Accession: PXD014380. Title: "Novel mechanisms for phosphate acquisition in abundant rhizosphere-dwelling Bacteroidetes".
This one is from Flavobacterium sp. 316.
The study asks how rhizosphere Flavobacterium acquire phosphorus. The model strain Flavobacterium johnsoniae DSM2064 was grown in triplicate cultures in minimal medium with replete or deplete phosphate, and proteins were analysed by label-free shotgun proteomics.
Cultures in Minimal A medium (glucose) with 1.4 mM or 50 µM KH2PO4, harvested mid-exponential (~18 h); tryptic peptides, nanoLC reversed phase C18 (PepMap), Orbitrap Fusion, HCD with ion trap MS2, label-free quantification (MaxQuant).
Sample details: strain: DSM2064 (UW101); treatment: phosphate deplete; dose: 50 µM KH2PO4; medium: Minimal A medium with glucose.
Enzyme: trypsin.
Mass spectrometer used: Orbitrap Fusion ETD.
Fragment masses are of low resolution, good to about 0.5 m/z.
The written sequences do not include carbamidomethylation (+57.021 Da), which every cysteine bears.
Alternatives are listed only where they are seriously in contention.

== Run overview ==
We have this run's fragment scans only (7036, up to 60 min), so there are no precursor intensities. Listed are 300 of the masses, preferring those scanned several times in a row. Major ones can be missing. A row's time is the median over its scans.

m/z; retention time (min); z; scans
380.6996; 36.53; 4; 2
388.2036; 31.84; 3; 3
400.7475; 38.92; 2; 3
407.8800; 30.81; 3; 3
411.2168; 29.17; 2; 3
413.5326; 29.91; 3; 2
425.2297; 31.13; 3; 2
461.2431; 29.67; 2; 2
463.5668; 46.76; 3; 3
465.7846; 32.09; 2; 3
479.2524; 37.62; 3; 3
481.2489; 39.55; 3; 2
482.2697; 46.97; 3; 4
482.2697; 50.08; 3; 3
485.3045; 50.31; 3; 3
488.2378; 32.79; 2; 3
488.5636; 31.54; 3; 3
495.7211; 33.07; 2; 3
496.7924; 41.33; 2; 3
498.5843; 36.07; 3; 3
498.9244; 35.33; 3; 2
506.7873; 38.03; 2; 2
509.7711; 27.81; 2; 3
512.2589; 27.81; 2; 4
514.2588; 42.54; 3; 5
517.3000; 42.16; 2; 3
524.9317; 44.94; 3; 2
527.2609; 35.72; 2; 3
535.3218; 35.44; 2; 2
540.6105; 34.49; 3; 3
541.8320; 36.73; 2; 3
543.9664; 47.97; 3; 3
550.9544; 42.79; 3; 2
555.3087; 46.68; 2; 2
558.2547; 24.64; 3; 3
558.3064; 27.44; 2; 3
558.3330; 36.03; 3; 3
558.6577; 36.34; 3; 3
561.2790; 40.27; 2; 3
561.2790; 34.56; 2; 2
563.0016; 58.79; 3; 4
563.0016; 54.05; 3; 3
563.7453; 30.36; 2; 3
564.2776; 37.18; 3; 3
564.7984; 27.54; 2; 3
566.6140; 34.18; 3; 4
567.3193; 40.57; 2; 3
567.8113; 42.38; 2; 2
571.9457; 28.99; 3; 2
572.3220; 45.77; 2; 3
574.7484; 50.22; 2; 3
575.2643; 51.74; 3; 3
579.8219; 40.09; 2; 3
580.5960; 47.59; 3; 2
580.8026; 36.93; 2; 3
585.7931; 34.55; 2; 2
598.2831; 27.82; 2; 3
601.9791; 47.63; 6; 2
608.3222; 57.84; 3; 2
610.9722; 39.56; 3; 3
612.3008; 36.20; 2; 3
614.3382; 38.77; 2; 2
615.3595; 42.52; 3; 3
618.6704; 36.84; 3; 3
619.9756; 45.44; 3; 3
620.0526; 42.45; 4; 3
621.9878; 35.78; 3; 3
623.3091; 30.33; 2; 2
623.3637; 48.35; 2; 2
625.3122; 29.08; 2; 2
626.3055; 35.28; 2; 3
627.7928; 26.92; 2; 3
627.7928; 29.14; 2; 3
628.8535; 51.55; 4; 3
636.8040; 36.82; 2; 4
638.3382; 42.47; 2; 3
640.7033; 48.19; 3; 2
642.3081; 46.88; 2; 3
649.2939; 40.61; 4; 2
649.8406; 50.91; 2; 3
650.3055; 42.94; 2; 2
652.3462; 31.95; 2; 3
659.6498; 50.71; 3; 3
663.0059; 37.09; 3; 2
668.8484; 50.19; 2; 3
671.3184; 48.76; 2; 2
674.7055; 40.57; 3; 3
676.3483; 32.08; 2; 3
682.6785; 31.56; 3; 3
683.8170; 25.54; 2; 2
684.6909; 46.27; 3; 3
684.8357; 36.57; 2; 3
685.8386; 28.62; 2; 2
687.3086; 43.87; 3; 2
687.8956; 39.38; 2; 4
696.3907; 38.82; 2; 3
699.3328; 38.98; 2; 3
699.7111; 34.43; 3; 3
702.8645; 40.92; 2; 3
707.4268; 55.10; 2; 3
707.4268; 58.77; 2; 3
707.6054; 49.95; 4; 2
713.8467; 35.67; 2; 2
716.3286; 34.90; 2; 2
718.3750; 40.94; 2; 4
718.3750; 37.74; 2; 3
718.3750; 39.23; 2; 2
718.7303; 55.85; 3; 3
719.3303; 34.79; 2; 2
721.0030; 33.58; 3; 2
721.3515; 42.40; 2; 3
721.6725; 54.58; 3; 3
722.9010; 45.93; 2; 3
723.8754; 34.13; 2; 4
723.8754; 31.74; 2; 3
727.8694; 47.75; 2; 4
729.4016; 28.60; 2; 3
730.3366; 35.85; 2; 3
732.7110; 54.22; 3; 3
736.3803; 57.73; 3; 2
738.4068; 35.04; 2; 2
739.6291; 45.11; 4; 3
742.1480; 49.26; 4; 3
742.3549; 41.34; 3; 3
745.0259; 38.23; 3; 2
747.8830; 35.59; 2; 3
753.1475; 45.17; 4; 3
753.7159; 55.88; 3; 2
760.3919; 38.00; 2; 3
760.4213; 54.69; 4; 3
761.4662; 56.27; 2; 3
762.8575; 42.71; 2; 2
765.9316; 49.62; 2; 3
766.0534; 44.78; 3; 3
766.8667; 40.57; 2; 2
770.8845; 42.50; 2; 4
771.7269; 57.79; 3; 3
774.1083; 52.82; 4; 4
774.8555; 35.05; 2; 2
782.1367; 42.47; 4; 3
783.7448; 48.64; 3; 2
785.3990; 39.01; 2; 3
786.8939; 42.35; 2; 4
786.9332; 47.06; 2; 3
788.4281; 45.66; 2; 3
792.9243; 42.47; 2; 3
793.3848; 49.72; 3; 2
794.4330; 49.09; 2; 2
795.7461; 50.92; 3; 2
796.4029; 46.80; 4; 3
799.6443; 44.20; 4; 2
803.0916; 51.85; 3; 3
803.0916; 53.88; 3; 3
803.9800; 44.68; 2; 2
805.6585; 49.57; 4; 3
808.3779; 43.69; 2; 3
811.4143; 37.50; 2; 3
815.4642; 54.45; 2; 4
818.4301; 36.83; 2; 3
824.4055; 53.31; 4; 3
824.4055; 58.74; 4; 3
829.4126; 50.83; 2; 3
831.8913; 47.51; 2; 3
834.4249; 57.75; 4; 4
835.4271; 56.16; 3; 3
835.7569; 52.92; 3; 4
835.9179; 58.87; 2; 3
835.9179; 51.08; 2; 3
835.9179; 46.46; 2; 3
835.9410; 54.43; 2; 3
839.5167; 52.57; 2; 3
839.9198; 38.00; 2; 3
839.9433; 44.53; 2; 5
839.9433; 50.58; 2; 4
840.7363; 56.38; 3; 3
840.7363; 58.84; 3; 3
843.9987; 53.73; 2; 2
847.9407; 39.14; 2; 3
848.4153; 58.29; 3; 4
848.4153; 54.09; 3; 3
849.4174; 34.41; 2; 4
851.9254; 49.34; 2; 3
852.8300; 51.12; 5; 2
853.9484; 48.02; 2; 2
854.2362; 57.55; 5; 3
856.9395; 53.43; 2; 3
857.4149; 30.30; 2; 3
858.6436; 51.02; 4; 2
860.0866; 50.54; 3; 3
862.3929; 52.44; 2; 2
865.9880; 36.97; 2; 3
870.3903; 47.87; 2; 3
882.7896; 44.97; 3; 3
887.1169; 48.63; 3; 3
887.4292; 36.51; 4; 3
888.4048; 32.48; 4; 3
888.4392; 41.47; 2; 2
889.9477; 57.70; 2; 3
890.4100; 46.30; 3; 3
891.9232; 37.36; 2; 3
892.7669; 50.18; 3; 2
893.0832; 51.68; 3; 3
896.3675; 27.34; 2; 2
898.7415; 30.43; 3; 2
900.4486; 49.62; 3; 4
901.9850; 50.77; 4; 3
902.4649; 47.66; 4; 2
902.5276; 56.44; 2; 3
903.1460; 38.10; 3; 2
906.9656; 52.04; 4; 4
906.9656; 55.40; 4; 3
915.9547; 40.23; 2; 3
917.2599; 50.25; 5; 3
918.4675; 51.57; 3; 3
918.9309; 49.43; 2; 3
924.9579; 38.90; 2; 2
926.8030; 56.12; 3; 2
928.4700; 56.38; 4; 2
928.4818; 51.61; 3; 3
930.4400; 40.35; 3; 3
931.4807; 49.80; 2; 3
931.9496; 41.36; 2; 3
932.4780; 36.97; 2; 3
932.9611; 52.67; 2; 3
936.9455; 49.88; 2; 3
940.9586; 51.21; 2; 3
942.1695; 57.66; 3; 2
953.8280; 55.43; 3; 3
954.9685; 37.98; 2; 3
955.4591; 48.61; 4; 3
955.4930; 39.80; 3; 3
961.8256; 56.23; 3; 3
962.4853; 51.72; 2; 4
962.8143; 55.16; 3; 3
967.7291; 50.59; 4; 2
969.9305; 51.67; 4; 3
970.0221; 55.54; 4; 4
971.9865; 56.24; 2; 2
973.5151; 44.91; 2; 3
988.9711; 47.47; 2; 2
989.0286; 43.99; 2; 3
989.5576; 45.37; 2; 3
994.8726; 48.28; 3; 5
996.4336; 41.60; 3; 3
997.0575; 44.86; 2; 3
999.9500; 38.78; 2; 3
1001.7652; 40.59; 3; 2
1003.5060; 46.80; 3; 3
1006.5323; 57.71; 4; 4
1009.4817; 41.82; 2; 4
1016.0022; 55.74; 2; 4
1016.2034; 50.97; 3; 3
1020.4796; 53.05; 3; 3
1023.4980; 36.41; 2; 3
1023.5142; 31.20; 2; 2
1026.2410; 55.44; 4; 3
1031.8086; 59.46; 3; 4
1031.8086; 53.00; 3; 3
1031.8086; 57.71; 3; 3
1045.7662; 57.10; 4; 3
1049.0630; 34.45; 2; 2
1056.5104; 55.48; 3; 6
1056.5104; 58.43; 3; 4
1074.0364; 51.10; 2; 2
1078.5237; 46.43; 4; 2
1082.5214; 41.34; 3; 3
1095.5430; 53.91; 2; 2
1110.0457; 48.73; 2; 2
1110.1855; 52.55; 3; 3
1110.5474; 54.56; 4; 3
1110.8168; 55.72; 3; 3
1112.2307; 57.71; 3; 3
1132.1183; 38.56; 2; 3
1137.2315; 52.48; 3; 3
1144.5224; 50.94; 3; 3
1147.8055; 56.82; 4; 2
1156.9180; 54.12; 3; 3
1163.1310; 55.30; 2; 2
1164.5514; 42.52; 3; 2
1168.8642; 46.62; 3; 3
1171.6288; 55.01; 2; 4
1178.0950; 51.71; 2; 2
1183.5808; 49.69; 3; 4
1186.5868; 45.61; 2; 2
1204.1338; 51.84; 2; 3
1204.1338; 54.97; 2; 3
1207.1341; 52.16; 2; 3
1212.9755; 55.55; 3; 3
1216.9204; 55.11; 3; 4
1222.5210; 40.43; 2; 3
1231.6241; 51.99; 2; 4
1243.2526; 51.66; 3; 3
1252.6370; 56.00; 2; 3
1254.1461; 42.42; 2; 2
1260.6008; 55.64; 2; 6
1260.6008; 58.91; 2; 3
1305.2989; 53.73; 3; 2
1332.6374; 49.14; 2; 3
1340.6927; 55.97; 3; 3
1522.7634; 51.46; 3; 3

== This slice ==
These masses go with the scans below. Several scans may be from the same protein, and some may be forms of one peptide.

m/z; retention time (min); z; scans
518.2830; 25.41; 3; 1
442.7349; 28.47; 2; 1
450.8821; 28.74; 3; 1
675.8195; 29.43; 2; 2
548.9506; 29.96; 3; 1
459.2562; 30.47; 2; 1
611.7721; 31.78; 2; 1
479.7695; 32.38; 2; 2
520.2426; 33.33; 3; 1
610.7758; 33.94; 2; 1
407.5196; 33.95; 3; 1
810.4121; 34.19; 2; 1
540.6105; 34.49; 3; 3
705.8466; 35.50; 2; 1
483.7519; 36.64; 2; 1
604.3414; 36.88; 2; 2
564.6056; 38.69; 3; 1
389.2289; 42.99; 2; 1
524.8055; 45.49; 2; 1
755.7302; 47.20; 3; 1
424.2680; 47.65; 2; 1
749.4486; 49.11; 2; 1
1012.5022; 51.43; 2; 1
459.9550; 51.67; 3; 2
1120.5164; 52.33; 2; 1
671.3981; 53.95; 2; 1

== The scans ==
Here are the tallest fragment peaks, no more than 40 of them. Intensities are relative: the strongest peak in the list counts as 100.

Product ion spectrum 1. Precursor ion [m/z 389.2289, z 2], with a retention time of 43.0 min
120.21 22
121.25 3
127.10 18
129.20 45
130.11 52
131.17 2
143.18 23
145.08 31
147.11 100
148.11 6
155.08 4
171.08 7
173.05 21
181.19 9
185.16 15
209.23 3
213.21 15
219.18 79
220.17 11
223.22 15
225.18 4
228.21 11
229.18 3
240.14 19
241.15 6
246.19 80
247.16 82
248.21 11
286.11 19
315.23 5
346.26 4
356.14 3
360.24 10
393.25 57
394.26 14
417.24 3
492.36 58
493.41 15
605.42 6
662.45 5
Assignments: {"147.11": "y1+ +K", "246.19": "y2+ +V", "393.25": "y3+ +F", "492.36": "y4+ +V", "247.16": "y4++", "605.42": "y5+ +L", "662.45": "y6+ +G", "173.05": "b2+ +DG", "286.11": "b3+ +L", "129.20": "y1-H2O+", "130.11": "y1-NH3+", "228.21": "y2-H2O+", "155.08": "b2-H2O+", "145.08": "a2+", "120.21": "immonium F", "394.26": "y3+ M+1", "493.41": "y4+ M+1"}
Candidate peptides:
1. DGLVFVK | firm

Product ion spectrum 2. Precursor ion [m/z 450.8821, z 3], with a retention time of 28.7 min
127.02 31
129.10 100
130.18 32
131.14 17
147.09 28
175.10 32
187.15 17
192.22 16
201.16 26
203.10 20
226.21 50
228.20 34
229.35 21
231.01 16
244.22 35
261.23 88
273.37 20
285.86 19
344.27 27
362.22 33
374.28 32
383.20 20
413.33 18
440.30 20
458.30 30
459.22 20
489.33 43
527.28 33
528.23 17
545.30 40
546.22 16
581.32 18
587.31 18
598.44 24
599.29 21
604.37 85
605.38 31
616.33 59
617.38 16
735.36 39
Assignments: {"147.09": "y1+ +K", "261.23": "y2+ +N", "374.28": "y3+ +L", "489.33": "y4+ +D", "604.37": "y5+ +D", "201.16": "b4++", "458.30": "b5+ +G", "129.10": "y1-H2O+", "587.31": "y5-NH3+", "383.20": "b4-H2O+", "440.30": "b5-H2O+", "605.38": "y5+ M+1"}
Candidate peptides:
1. KGNTGAAM[+15.9949]DDLNK | firm

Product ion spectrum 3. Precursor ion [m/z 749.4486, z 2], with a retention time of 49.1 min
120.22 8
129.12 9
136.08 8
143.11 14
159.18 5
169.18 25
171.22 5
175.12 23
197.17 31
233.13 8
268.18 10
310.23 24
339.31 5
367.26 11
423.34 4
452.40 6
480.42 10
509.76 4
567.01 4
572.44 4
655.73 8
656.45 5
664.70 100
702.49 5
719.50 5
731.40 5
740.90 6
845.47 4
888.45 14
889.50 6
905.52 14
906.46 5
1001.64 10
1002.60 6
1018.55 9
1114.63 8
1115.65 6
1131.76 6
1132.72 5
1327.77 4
Assignments: {"175.12": "y1+ +R", "572.44": "y5+", "719.50": "y6+ +F", "905.52": "y8+ +GE", "1018.55": "y9+ +L", "509.76": "y9++", "1131.76": "y10+ +L", "1327.77": "y12+ +PV", "664.70": "y12++", "171.22": "b2+ +GI", "268.18": "b3+ +P", "367.26": "b4+ +V", "480.42": "b5+ +L", "702.49": "y6-NH3+", "888.45": "y8-NH3+", "1001.64": "y9-NH3+", "1114.63": "y10-NH3+", "143.11": "a2+", "339.31": "a4+", "452.40": "a5+", "120.22": "immonium F", "889.50": "y8-NH3+ M+1", "906.46": "y8+ M+1", "1002.60": "y9-NH3+ M+1", "1115.65": "y10-NH3+ M+1", "1132.72": "y10+ M+1"}
Candidate peptides:
1. GIPVLLGEFGAIRR | firm

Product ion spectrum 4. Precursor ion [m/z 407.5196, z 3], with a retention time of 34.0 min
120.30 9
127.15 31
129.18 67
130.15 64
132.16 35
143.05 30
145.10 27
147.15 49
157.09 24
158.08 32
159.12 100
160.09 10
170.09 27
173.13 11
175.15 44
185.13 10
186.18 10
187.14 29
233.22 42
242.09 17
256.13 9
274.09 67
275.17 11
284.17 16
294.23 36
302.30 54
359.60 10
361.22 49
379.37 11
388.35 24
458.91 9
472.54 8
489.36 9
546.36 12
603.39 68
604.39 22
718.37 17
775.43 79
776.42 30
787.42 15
Assignments: {"175.15": "y1+ +R", "361.22": "y2+ +W", "489.36": "y3+ +K", "546.36": "y4+ +G", "603.39": "y5+ +G", "302.30": "y5++", "718.37": "y6+ +D", "775.43": "y7+ +G", "388.35": "y7++", "145.10": "b2+ +GS", "157.09": "y1-H2O+", "379.37": "y7-H2O++", "242.09": "b3-H2O+", "359.60": "y6++ or y9+++", "159.12": "immonium W", "604.39": "y5+ M+1", "776.42": "y7+ M+1"}
Candidate peptides:
1. GSDWGDGGKWR | firm

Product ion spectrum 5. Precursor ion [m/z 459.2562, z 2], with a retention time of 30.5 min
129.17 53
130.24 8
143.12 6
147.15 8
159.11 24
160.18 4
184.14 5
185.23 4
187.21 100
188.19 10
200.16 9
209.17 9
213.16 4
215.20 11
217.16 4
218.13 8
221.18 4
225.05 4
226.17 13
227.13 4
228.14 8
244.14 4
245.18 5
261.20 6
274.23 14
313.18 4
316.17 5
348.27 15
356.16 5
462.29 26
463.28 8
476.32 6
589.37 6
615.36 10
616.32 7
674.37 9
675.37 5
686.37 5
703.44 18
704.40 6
Assignments: {"147.15": "y1+ +K", "261.20": "y2+ +N", "348.27": "y3+ +S", "476.32": "y4+ +Q", "589.37": "y5+ +L", "703.44": "y6+ +N", "215.20": "b2+ +TL", "129.17": "y1-H2O+", "244.14": "y2-NH3+", "686.37": "y6-NH3+", "187.21": "a2+", "704.40": "y6+ M+1"}
Candidate peptides:
1. TLNLQSNK | firm

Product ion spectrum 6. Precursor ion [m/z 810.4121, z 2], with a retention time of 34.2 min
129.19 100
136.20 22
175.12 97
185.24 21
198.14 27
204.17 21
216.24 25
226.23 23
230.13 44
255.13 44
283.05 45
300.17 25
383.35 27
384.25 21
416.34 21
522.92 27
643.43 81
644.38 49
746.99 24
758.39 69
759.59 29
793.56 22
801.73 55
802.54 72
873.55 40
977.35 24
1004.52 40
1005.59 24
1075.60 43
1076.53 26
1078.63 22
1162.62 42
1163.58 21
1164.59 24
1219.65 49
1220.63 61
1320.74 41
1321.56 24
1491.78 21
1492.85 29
Compared with scan 2, the neutral mass is about 269.19 Da heavier. Moved by the same mass: that scan's y1+ to 416.34 (y3+ here), y3+ to 643.43 (y5+ here), y4+ to 758.39 (y6+ here), y5+ to 873.55 (y7+ here).
Assignments: {"175.12": "y1+ +R", "416.34": "y3+ +KL", "643.43": "y5+ +LN", "758.39": "y6+ +D", "873.55": "y7+ +D", "1162.62": "y10+ +AAM[+15.9949]", "1219.65": "y11+ +G", "1320.74": "y12+ +T", "1491.78": "y14+ +GN", "300.17": "b3+ +KGN", "977.35": "b10+", "383.35": "b4-H2O+", "801.73": "precursor-H2O++", "1163.58": "y10+ M+1", "1321.56": "y12+ M+1"}
Candidate peptides:
1. KGNTGAAM[+15.9949]DDLNKLR | firm

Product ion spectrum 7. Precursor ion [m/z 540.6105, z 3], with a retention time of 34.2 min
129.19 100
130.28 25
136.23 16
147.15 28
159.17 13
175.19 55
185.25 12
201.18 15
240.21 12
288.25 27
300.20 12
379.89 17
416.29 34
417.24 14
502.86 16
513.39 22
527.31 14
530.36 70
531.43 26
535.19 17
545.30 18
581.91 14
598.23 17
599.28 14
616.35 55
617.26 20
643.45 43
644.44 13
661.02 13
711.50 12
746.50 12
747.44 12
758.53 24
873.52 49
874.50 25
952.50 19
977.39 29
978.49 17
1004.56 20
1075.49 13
Same neutral mass as scan 6, at another charge and at about the same time. Shared peaks include scan 6's b3+, b10+, y1+, y3+, y5+, y6+ and y7+.
Assignments: {"175.19": "y1+ +R", "288.25": "y2+ +L", "416.29": "y3+ +K", "530.36": "y4+ +N", "643.45": "y5+ +L", "758.53": "y6+ +D", "379.89": "y6++", "873.52": "y7+ +D", "581.91": "y10++ +AAM[+15.9949]", "661.02": "y12++ +TG", "746.50": "y14++ +GN", "300.20": "b3+ +KGN", "201.18": "b4++ +T", "747.44": "b8+", "977.39": "b10+ +DD", "513.39": "y4-NH3+", "531.43": "y4+ M+1", "644.44": "y5+ M+1", "874.50": "y7+ M+1", "978.49": "b10+ M+1"}
Candidate peptides:
1. KGNTGAAM[+15.9949]DDLNKLR | firm

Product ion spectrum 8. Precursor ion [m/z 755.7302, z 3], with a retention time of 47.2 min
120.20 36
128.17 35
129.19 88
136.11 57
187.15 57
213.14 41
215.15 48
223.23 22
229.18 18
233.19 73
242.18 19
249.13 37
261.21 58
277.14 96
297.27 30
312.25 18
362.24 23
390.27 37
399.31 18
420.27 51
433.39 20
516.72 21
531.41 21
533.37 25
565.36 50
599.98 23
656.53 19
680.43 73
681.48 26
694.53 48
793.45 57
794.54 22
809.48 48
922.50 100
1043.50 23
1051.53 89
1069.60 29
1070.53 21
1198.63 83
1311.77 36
Assignments: {"420.27": "y4+", "533.37": "y5+ +I", "680.43": "y6+ +F", "793.45": "y7+ +L", "1043.50": "y9+ +SY", "242.18": "b2+ +LK", "399.31": "b7++", "129.19": "y1-H2O+", "120.20": "immonium F", "136.11": "immonium Y", "681.48": "y6+ M+1", "794.54": "y7+ M+1"}
Candidate peptides:
1. LKELQANNPDVSYLFISADK | good

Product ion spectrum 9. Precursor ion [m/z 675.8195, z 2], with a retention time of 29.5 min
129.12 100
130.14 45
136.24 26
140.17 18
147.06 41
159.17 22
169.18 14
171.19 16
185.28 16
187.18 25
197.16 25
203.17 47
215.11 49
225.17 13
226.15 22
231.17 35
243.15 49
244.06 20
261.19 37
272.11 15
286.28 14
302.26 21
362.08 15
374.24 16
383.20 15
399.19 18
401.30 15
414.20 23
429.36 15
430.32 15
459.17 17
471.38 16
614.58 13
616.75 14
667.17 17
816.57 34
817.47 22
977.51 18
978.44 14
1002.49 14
Same neutral mass as scan 2, at another charge. Recurring here: that scan's y1+, y2+ and y3+.
Assignments: {"147.06": "y1+ +K", "261.19": "y2+ +N", "374.24": "y3+ +L", "401.30": "b4+", "977.51": "b10+", "129.12": "y1-H2O+", "243.15": "y2-H2O+", "471.38": "y4-H2O+", "169.18": "b2-NH3+", "383.20": "b4-H2O+", "272.11": "a3+", "430.32": "a5+", "667.17": "precursor-H2O++", "978.44": "b10+ M+1"}
Candidate peptides:
1. KGNTGAAM[+15.9949]DDLNK | good

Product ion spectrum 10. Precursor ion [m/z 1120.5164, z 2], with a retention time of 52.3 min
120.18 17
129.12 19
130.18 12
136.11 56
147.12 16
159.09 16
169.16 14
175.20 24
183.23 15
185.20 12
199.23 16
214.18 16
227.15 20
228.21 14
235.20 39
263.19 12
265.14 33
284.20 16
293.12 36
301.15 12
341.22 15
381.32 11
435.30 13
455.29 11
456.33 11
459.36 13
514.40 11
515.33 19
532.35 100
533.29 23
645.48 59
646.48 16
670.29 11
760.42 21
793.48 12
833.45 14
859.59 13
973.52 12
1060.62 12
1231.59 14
Assignments: {"175.20": "y1+ +R", "435.30": "y3+ +LF", "532.35": "y4+ +P", "645.48": "y5+ +I", "760.42": "y6+ +D", "859.59": "y7+ +V", "973.52": "y8+ +N", "1060.62": "y9+ +S", "1231.59": "y11+ +GN", "293.12": "b2+ +YE", "514.40": "y4-H2O+", "515.33": "y4-NH3+", "265.14": "a2+", "120.18": "immonium F", "533.29": "y4+ M+1", "646.48": "y5+ M+1"}
Candidate peptides:
1. YEFDPEGGNGNSNVDIPLFR | firm

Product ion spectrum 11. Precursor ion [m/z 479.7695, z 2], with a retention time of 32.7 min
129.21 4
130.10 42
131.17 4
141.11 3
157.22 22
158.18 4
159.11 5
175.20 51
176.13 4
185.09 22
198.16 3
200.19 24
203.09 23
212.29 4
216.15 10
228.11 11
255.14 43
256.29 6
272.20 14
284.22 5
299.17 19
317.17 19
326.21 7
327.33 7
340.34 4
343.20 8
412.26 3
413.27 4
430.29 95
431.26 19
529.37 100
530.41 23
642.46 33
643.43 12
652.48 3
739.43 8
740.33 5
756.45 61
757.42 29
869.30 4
Assignments: {"175.20": "y1+ +R", "317.17": "y3+ +AA", "529.37": "y5+ +VI", "642.46": "b6+", "157.22": "y1-H2O+", "299.17": "y3-H2O+", "412.26": "b4-H2O+", "159.11": "a2+", "430.29": "y4+ or b4+", "530.41": "y5+ M+1", "643.43": "b6+ M+1"}
Candidate peptides:
1. EGKDVIAAR | good

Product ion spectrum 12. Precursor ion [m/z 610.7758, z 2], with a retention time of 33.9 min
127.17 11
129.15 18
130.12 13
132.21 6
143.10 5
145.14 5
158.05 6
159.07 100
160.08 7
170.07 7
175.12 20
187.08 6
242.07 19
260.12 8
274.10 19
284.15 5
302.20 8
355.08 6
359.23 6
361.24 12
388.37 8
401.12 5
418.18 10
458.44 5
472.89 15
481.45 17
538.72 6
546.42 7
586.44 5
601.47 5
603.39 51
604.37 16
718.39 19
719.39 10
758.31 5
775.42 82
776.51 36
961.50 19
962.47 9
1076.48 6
The same neutral mass as scan 4, at another charge and at about the same time. Recurring here: scan 4's y1+, y2+, y4+, y5+, y5++, y6+, y7+ and y7++.
Assignments: {"175.12": "y1+ +R", "361.24": "y2+ +W", "546.42": "y4+ +GK", "603.39": "y5+ +G", "302.20": "y5++", "718.39": "y6+ +D", "775.42": "y7+ +G", "388.37": "y7++", "961.50": "y8+ +W", "481.45": "y8++", "1076.48": "y9+ +D", "538.72": "y9++", "145.14": "b2+ +GS", "260.12": "b3+ +D", "158.05": "y1-NH3+", "586.44": "y5-NH3+", "758.31": "y7-NH3+", "127.17": "b2-H2O+", "242.07": "b3-H2O+", "418.18": "a4+", "159.07": "immonium W", "604.37": "y5+ M+1", "719.39": "y6+ M+1", "776.51": "y7+ M+1", "962.47": "y8+ M+1"}
Candidate peptides:
1. GSDWGDGGKWR | firm

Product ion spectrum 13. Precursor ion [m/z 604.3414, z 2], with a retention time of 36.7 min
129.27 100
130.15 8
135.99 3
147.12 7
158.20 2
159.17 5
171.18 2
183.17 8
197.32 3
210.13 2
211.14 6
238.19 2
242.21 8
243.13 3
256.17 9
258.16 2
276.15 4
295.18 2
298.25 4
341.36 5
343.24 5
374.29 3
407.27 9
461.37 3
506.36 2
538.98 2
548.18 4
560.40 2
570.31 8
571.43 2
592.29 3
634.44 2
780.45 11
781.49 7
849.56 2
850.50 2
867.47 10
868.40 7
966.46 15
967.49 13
Assignments: {"147.12": "y1+ +K", "276.15": "y2+ +E", "407.27": "y3+ +M", "570.31": "y4+ +Y", "780.45": "y6+ +PL", "867.47": "y7+ +S", "966.46": "y8+ +V", "242.21": "b2+ +IK", "341.36": "b3+ +V", "129.27": "y1-H2O+", "258.16": "y2-H2O+", "135.99": "immonium Y", "571.43": "y4+ M+1"}
Candidate peptides:
1. IKVSPLYMEK | firm

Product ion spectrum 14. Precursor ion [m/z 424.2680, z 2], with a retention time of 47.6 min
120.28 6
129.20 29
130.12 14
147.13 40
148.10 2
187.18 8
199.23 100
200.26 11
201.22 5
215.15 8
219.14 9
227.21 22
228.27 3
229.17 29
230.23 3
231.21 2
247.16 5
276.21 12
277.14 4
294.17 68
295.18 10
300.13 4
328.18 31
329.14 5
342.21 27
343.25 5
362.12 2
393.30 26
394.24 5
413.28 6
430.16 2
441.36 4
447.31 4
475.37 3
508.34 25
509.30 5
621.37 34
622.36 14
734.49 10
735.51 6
Assignments: {"147.13": "y1+ +K", "294.17": "y2+ +F", "393.30": "y3+ +V", "508.34": "y4+ +D", "621.37": "y5+ +L", "734.49": "y6+ +I", "227.21": "b2+ +II", "129.20": "y1-H2O+", "276.21": "y2-H2O+", "199.23": "a2+", "394.24": "y3+ M+1", "509.30": "y4+ M+1", "622.36": "y5+ M+1", "735.51": "y6+ M+1"}
Candidate peptides:
1. IILDVFK | good
2. IIIDVFK | speculative
These differ only by I and L, which have the same mass.

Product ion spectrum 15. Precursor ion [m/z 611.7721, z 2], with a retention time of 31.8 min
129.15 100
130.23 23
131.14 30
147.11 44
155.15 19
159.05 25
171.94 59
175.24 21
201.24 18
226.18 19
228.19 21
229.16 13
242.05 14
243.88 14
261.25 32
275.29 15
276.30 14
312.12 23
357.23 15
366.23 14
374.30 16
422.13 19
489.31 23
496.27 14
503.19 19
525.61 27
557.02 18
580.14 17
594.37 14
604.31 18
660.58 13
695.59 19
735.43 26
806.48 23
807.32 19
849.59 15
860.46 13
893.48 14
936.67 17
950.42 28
Compared with scan 9, this peptide measures about 128.09 Da lighter. Shared peaks include that scan's y1+, y2+ and y3+.
Assignments: {"147.11": "y1+ +K", "261.25": "y2+ +N", "374.30": "y3+ +L", "489.31": "y4+ +D", "604.31": "y5+ +D", "893.48": "y8+ +AAM[+15.9949]", "950.42": "y9+ +G", "171.94": "b2+ +GN", "129.15": "y1-H2O+", "357.23": "y3-NH3+", "155.15": "b2-NH3+", "312.12": "b4-H2O+"}
Candidate peptides:
1. GNTGAAM[+15.9949]DDLNK | firm

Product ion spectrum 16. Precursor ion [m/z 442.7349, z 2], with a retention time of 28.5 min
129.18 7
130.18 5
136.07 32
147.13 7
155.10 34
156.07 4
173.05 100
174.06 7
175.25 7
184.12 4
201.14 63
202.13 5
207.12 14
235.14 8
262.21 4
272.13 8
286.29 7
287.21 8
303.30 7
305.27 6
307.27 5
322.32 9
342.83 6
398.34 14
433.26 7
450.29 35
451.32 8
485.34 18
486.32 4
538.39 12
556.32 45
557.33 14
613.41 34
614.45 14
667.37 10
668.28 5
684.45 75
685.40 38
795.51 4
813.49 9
Assignments: {"147.13": "y1+ +K", "303.30": "y2+ +R", "450.29": "y3+ +F", "613.41": "y4+ +Y", "307.27": "y4++", "684.45": "y5+ +A", "342.83": "y5++", "813.49": "y6+ +E", "201.14": "b2+ +AE", "272.13": "b3+ +A", "129.18": "y1-H2O+", "286.29": "y2-NH3+", "433.26": "y3-NH3+", "667.37": "y5-NH3+", "795.51": "y6-H2O+", "398.34": "y6-H2O++", "184.12": "b2-NH3+", "173.05": "a2+", "136.07": "immonium Y", "451.32": "y3+ M+1", "614.45": "y4+ M+1", "668.28": "y5-NH3+ M+1", "685.40": "y5+ M+1"}
Candidate peptides:
1. AEAYFRK | firm

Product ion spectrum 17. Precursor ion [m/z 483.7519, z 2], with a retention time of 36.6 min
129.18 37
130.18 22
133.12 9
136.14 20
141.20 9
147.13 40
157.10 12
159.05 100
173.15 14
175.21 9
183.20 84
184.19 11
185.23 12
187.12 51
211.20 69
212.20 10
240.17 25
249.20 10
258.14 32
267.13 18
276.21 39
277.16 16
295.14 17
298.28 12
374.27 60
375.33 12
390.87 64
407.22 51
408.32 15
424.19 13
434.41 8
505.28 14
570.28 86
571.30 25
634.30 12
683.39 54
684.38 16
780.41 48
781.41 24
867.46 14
Relative to scan 13, this peptide measures about 241.18 Da lighter. Recurring here: that scan's y1+, y2+, y3+, y4+, y6+ and y7+.
Assignments: {"147.13": "y1+ +K", "276.21": "y2+ +E", "407.22": "y3+ +M", "570.28": "y4+ +Y", "683.39": "y5+ +L", "780.41": "y6+ +P", "390.87": "y6++", "867.46": "y7+ +S", "434.41": "y7++", "187.12": "b2+ +VS", "129.18": "y1-H2O+", "258.14": "y2-H2O+", "267.13": "b3-NH3+", "159.05": "a2+", "136.14": "immonium Y", "408.32": "y3+ M+1", "571.30": "y4+ M+1", "684.38": "y5+ M+1", "781.41": "y6+ M+1"}
Candidate peptides:
1. VSPLYMEK | firm

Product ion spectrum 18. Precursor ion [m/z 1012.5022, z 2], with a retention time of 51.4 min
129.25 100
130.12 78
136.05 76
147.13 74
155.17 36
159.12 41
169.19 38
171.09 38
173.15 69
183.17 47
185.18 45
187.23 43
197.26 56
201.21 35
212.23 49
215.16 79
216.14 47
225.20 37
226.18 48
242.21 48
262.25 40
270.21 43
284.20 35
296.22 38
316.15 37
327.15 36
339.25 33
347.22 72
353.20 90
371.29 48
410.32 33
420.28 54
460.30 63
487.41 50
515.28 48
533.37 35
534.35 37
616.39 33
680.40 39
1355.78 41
Compared with scan 8, this peptide measures about 241.18 Da lighter. Shared peaks include that scan's y4+, y5+ and y6+.
Assignments: {"147.13": "y1+ +K", "262.25": "y2+ +D", "420.28": "y4+ +SA", "533.37": "y5+ +I", "680.40": "y6+ +F", "371.29": "b3+ +ELQ", "129.25": "y1-H2O+", "225.20": "b2-H2O+", "353.20": "b3-H2O+", "215.16": "a2+", "136.05": "immonium Y"}
Candidate peptides:
1. ELQANNPDVSYLFISADK | good

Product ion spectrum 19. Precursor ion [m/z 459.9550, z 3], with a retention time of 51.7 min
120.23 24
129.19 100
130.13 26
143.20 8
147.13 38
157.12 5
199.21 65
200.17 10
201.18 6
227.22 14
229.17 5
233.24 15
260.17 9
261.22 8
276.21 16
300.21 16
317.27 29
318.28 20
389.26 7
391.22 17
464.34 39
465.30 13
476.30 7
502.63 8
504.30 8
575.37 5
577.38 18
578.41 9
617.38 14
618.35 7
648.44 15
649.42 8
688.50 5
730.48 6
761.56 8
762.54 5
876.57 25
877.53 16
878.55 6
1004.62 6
Assignments: {"147.13": "y1+ +K", "260.17": "y2+ +I", "317.27": "y3+ +G", "464.34": "y4+ +F", "577.38": "y5+ +L", "648.44": "y6+ +A", "761.56": "y7+ +I", "876.57": "y8+ +D", "1004.62": "y9+ +K", "227.22": "b2+ +LI", "617.38": "b5+ +FKD", "730.48": "b6+ +I", "129.19": "y1-H2O+", "300.21": "y3-NH3+", "199.21": "a2+", "120.23": "immonium F", "465.30": "y4+ M+1", "578.41": "y5+ M+1", "618.35": "b5+ M+1", "649.42": "y6+ M+1", "877.53": "y8+ M+1"}
Candidate peptides:
1. LIFKDIALFGIK | firm

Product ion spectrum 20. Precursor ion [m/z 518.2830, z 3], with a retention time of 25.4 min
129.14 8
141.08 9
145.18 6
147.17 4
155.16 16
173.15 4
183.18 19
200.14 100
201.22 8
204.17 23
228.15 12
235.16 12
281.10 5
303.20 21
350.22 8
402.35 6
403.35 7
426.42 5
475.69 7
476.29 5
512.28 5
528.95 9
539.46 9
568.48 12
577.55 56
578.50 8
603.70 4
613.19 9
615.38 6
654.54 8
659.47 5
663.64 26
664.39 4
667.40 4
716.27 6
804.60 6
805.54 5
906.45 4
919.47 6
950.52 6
Assignments: {"147.17": "y1+ +K", "204.17": "y2+ +G", "303.20": "y3+ +V", "402.35": "y4+ +V", "539.46": "y5+ +H", "667.40": "y6+ +K", "804.60": "y7+ +H", "919.47": "y8+ +D", "528.95": "y9++ +H", "577.55": "y10++ +P", "613.19": "y11++ +A", "663.64": "y12++ +T", "228.15": "b2+ +NI", "129.14": "y1-H2O+", "568.48": "y10-H2O++", "654.54": "y12-H2O++", "200.14": "a2+"}
Candidate peptides:
1. NITAPHDHKHVVGK | firm

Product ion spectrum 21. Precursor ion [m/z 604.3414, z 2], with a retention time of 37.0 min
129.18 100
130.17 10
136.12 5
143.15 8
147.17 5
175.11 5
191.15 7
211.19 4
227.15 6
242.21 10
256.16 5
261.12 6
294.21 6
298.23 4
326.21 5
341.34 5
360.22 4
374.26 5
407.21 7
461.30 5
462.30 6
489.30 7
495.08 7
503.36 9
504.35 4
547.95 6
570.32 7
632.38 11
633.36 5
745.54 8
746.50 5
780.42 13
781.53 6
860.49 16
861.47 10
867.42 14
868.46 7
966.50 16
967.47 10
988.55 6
The same precursor as scan 13 and at about the same time. Shared peaks include that scan's b2+, b3+, y1+, y3+, y4+, y6+, y7+ and y8+.
Assignments: {"147.17": "y1+ +K", "407.21": "y3+ +ME", "570.32": "y4+ +Y", "780.42": "y6+ +PL", "867.42": "y7+ +S", "966.50": "y8+ +V", "547.95": "y9++ +K", "242.21": "b2+ +IK", "341.34": "b3+ +V", "129.18": "y1-H2O+", "136.12": "immonium Y", "781.53": "y6+ M+1", "868.46": "y7+ M+1", "967.47": "y8+ M+1"}
Candidate peptides:
1. IKVSPLYMEK | firm

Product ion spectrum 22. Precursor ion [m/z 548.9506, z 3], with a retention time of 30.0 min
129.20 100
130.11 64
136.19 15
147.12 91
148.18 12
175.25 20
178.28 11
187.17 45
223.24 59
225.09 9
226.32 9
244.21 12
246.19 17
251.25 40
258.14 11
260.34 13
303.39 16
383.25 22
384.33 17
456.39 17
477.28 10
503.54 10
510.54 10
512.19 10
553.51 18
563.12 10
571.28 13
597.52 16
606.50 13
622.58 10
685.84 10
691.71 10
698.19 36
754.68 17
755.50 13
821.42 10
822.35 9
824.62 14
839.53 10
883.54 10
Assignments: {"147.12": "y1+ +K", "246.19": "y2+ +V", "303.39": "y3+ +G", "622.58": "y6+ +TSM", "824.62": "y8+ +TT", "698.19": "y13++", "754.68": "y14++ +I", "251.25": "b2+ +HI", "821.42": "b7+", "512.19": "b9++ +TT", "606.50": "b11++ +TS", "129.20": "y1-H2O+", "597.52": "b11-H2O++", "223.24": "a2+"}
Candidate peptides:
1. HIIRGEDTTTSMGVK | firm

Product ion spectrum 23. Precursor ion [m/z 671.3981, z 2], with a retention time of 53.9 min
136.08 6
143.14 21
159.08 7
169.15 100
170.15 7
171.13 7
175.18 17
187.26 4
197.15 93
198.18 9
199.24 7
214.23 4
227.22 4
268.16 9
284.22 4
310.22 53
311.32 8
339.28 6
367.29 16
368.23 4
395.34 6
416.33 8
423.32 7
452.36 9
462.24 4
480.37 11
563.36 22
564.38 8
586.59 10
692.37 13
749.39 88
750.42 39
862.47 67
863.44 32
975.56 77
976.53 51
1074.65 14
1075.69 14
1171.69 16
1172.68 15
Against scan 3, the neutral mass is about 156.10 Da lighter. The peaks in common include that scan's b2+, b3+, b4+, b5+ and y1+. Shifted by that mass: scan 3's y5+ to 416.33 (y4+ here), y6+ to 563.36 (y5+ here), y8+ to 749.39 (y7+ here), y9+ to 862.47 (y8+ here), y10+ to 975.56 (y9+ here).
Assignments: {"175.18": "y1+ +R", "416.33": "y4+ +GAI", "563.36": "y5+ +F", "692.37": "y6+ +E", "749.39": "y7+ +G", "862.47": "y8+ +L", "975.56": "y9+ +L", "1074.65": "y10+ +V", "1171.69": "y11+ +P", "586.59": "y11++", "171.13": "b2+ +GI", "268.16": "b3+ +P", "367.29": "b4+ +V", "480.37": "b5+ +L", "462.24": "b5-H2O+", "143.14": "a2+", "339.28": "a4+", "452.36": "a5+", "368.23": "b4+ M+1", "564.38": "y5+ M+1", "750.42": "y7+ M+1", "863.44": "y8+ M+1", "976.53": "y9+ M+1", "1172.68": "y11+ M+1"}
Candidate peptides:
1. GIPVLLGEFGAIR | firm

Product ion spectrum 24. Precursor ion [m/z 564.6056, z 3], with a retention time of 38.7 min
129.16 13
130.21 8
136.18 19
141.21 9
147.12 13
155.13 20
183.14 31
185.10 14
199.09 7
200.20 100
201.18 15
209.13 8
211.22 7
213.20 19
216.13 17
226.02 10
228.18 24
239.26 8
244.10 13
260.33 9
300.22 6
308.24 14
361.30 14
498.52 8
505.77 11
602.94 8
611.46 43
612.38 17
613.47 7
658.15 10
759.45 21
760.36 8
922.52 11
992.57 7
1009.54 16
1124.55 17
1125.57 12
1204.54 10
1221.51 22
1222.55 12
Assignments: no assignments
Candidate peptides: unassigned

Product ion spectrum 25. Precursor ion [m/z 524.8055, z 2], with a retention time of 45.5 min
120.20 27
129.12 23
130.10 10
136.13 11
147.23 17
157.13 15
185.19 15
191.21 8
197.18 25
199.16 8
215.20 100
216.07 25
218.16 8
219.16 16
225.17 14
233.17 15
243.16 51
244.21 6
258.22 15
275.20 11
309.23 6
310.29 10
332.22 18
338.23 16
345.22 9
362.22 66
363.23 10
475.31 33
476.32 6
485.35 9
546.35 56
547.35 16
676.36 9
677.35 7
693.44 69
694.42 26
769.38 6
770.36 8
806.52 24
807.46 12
Assignments: {"147.23": "y1+ +K", "275.20": "y2+ +Q", "362.22": "y3+ +S", "475.31": "y4+ +I", "546.35": "y5+ +A", "693.44": "y6+ +F", "806.52": "y7+ +I", "243.16": "b2+ +EL", "129.12": "y1-H2O+", "258.22": "y2-NH3+", "345.22": "y3-NH3+", "676.36": "y6-NH3+", "225.17": "b2-H2O+", "338.23": "b3-H2O+", "485.35": "b4-H2O+", "215.20": "a2+", "120.20": "immonium F", "363.23": "y3+ M+1", "476.32": "y4+ M+1", "547.35": "y5+ M+1", "694.42": "y6+ M+1", "807.46": "y7+ M+1"}
Candidate peptides:
1. ELIFAISQK | firm

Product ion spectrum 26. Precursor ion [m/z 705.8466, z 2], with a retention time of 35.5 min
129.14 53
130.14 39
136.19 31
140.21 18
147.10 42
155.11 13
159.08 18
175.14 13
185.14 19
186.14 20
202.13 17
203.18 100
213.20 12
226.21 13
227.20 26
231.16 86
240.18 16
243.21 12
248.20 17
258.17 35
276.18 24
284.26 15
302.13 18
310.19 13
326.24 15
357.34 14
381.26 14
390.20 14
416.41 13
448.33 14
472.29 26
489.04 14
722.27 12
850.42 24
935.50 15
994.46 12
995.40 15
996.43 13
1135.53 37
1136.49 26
Assignments: {"147.10": "y1+ +K", "276.18": "y2+ +E", "448.33": "y4+ +GD", "357.34": "b3+ +SRI", "472.29": "b4+ +D", "850.42": "b8+", "1135.53": "b11+ +IGD", "129.14": "y1-H2O+", "258.17": "y2-H2O+", "226.21": "b2-H2O+", "227.20": "b2-NH3+", "935.50": "a9+", "1136.49": "b11+ M+1"}
Candidate peptides:
1. SRIDSFSGIGDEK | good

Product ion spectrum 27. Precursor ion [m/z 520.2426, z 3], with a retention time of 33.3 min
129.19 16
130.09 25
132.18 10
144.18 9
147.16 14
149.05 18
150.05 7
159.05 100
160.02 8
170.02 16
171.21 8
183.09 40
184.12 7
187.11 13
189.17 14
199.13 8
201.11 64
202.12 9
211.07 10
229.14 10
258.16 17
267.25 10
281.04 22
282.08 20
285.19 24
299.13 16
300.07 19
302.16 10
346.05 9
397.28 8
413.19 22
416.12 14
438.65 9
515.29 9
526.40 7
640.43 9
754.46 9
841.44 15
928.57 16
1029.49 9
Assignments: {"147.16": "y1+ +K", "413.19": "y3+ +HE", "526.40": "y4+ +L", "640.43": "y5+ +N", "754.46": "y6+ +N", "841.44": "y7+ +S", "928.57": "y8+ +S", "1029.49": "y9+ +T", "515.29": "y9++", "229.14": "b2+ +EV", "129.19": "y1-H2O+", "130.09": "y1-NH3+", "258.16": "y2-H2O+", "211.07": "b2-H2O+", "397.28": "b3-H2O+", "201.11": "a2+", "159.05": "immonium W"}
Candidate peptides:
1. EVWDTSSNNLHEK | firm

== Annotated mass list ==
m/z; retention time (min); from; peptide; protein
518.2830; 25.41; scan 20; NITAPHDHKHVVGK; L-glutamate gamma-semialdehyde dehydrogenase (A0A444W1L1)
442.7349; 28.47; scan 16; AEAYFRK; RagB/SusD domain protein (A0A444VVA3)
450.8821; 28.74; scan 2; KGNTGAAM[+15.9949]DDLNK; RagB/SusD domain protein (A0A444VVA3)
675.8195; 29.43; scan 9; KGNTGAAM[+15.9949]DDLNK; RagB/SusD domain protein (A0A444VVA3)
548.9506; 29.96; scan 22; HIIRGEDTTTSMGVK; Beta-ketoacyl-[acyl-carrier-protein] synthase III (A0AAC9GIB4)
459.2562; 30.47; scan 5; TLNLQSNK; Leucine-rich repeat-containing protein (A0A444VS38)
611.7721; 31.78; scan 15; GNTGAAM[+15.9949]DDLNK; RagB/SusD domain protein (A0A444VVA3)
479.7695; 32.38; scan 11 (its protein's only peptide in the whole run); EGKDVIAAR; Outer membrane protein/protective antigen OMA87-like protein (A0A444VZS6) (rests on one peptide)
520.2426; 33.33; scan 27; EVWDTSSNNLHEK; Leucine-rich repeat-containing protein (A0A444VS38)
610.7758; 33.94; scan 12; GSDWGDGGKWR; RagB/SusD domain protein (A0A444VVA3)
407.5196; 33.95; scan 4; GSDWGDGGKWR; RagB/SusD domain protein (A0A444VVA3)
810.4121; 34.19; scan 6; KGNTGAAM[+15.9949]DDLNKLR; RagB/SusD domain protein (A0A444VVA3)
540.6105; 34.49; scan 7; KGNTGAAM[+15.9949]DDLNKLR; RagB/SusD domain protein (A0A444VVA3)
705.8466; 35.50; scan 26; SRIDSFSGIGDEK; kdsA
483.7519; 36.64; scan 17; VSPLYMEK; RagB/SusD domain protein (A0A444VVA3)
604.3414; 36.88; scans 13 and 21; IKVSPLYMEK; RagB/SusD domain protein (A0A444VVA3)
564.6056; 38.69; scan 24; unlabelled; -
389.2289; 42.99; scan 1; DGLVFVK; Lipoprotein (A0AAC9D0R8)
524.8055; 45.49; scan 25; ELIFAISQK; RagB/SusD domain protein (A0A444VVA3)
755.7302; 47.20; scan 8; LKELQANNPDVSYLFISADK; Alkyl hydroperoxide reductase/ Thiol specific antioxidant/ Mal allergen (A0A444VSB7)
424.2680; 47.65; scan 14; IILDVFK; L-glutamate gamma-semialdehyde dehydrogenase (A0A444W1L1)
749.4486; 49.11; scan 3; GIPVLLGEFGAIRR; Putative endoglucanase/xyloglucanase (A0A444W0R1)
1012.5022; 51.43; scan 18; ELQANNPDVSYLFISADK; Alkyl hydroperoxide reductase/ Thiol specific antioxidant/ Mal allergen (A0A444VSB7)
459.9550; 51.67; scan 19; LIFKDIALFGIK; Leucine-rich repeat-containing protein (A0A444VS38)
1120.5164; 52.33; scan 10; YEFDPEGGNGNSNVDIPLFR; RagB/SusD domain protein (A0A444VVA3)
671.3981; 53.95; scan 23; GIPVLLGEFGAIR; Putative endoglucanase/xyloglucanase (A0A444W0R1)

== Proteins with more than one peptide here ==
- Scans 2, 4, 6, 7, 9, 10, 12, 13, 15, 16, 17, 21 and 25: 9 peptides of RagB/SusD domain protein (NU08_3361, A0A444VVA3, Flavobacterium anhuiense). These scans cover residues 82-92, 286-294, 410-419, 455-474 and 483-503 of its 589 residues.
- Scans 3 and 23: 2 peptides of Putative endoglucanase/xyloglucanase (NU08_1757, A0A444W0R1, Flavobacterium anhuiense). These scans cover residues 413-426 of its 496 residues.
- Scans 5, 19 and 27: 3 peptides of Leucine-rich repeat-containing protein (NU08_4541, A0A444VS38, Flavobacterium anhuiense). These scans cover residues 1521-1532, 1658-1665 and 1856-1868 of its 2323 residues.
- Scans 8 and 18: 2 peptides of Alkyl hydroperoxide reductase/ Thiol specific antioxidant/ Mal allergen (NU08_4459, A0A444VSB7, Flavobacterium anhuiense). These scans cover residues 74-93 of its 165 residues.
- Scans 14 and 20: 2 peptides of L-glutamate gamma-semialdehyde dehydrogenase (NU08_1459, A0A444W1L1, Flavobacterium anhuiense). These scans cover residues 59-72 and 223-229 of its 541 residues.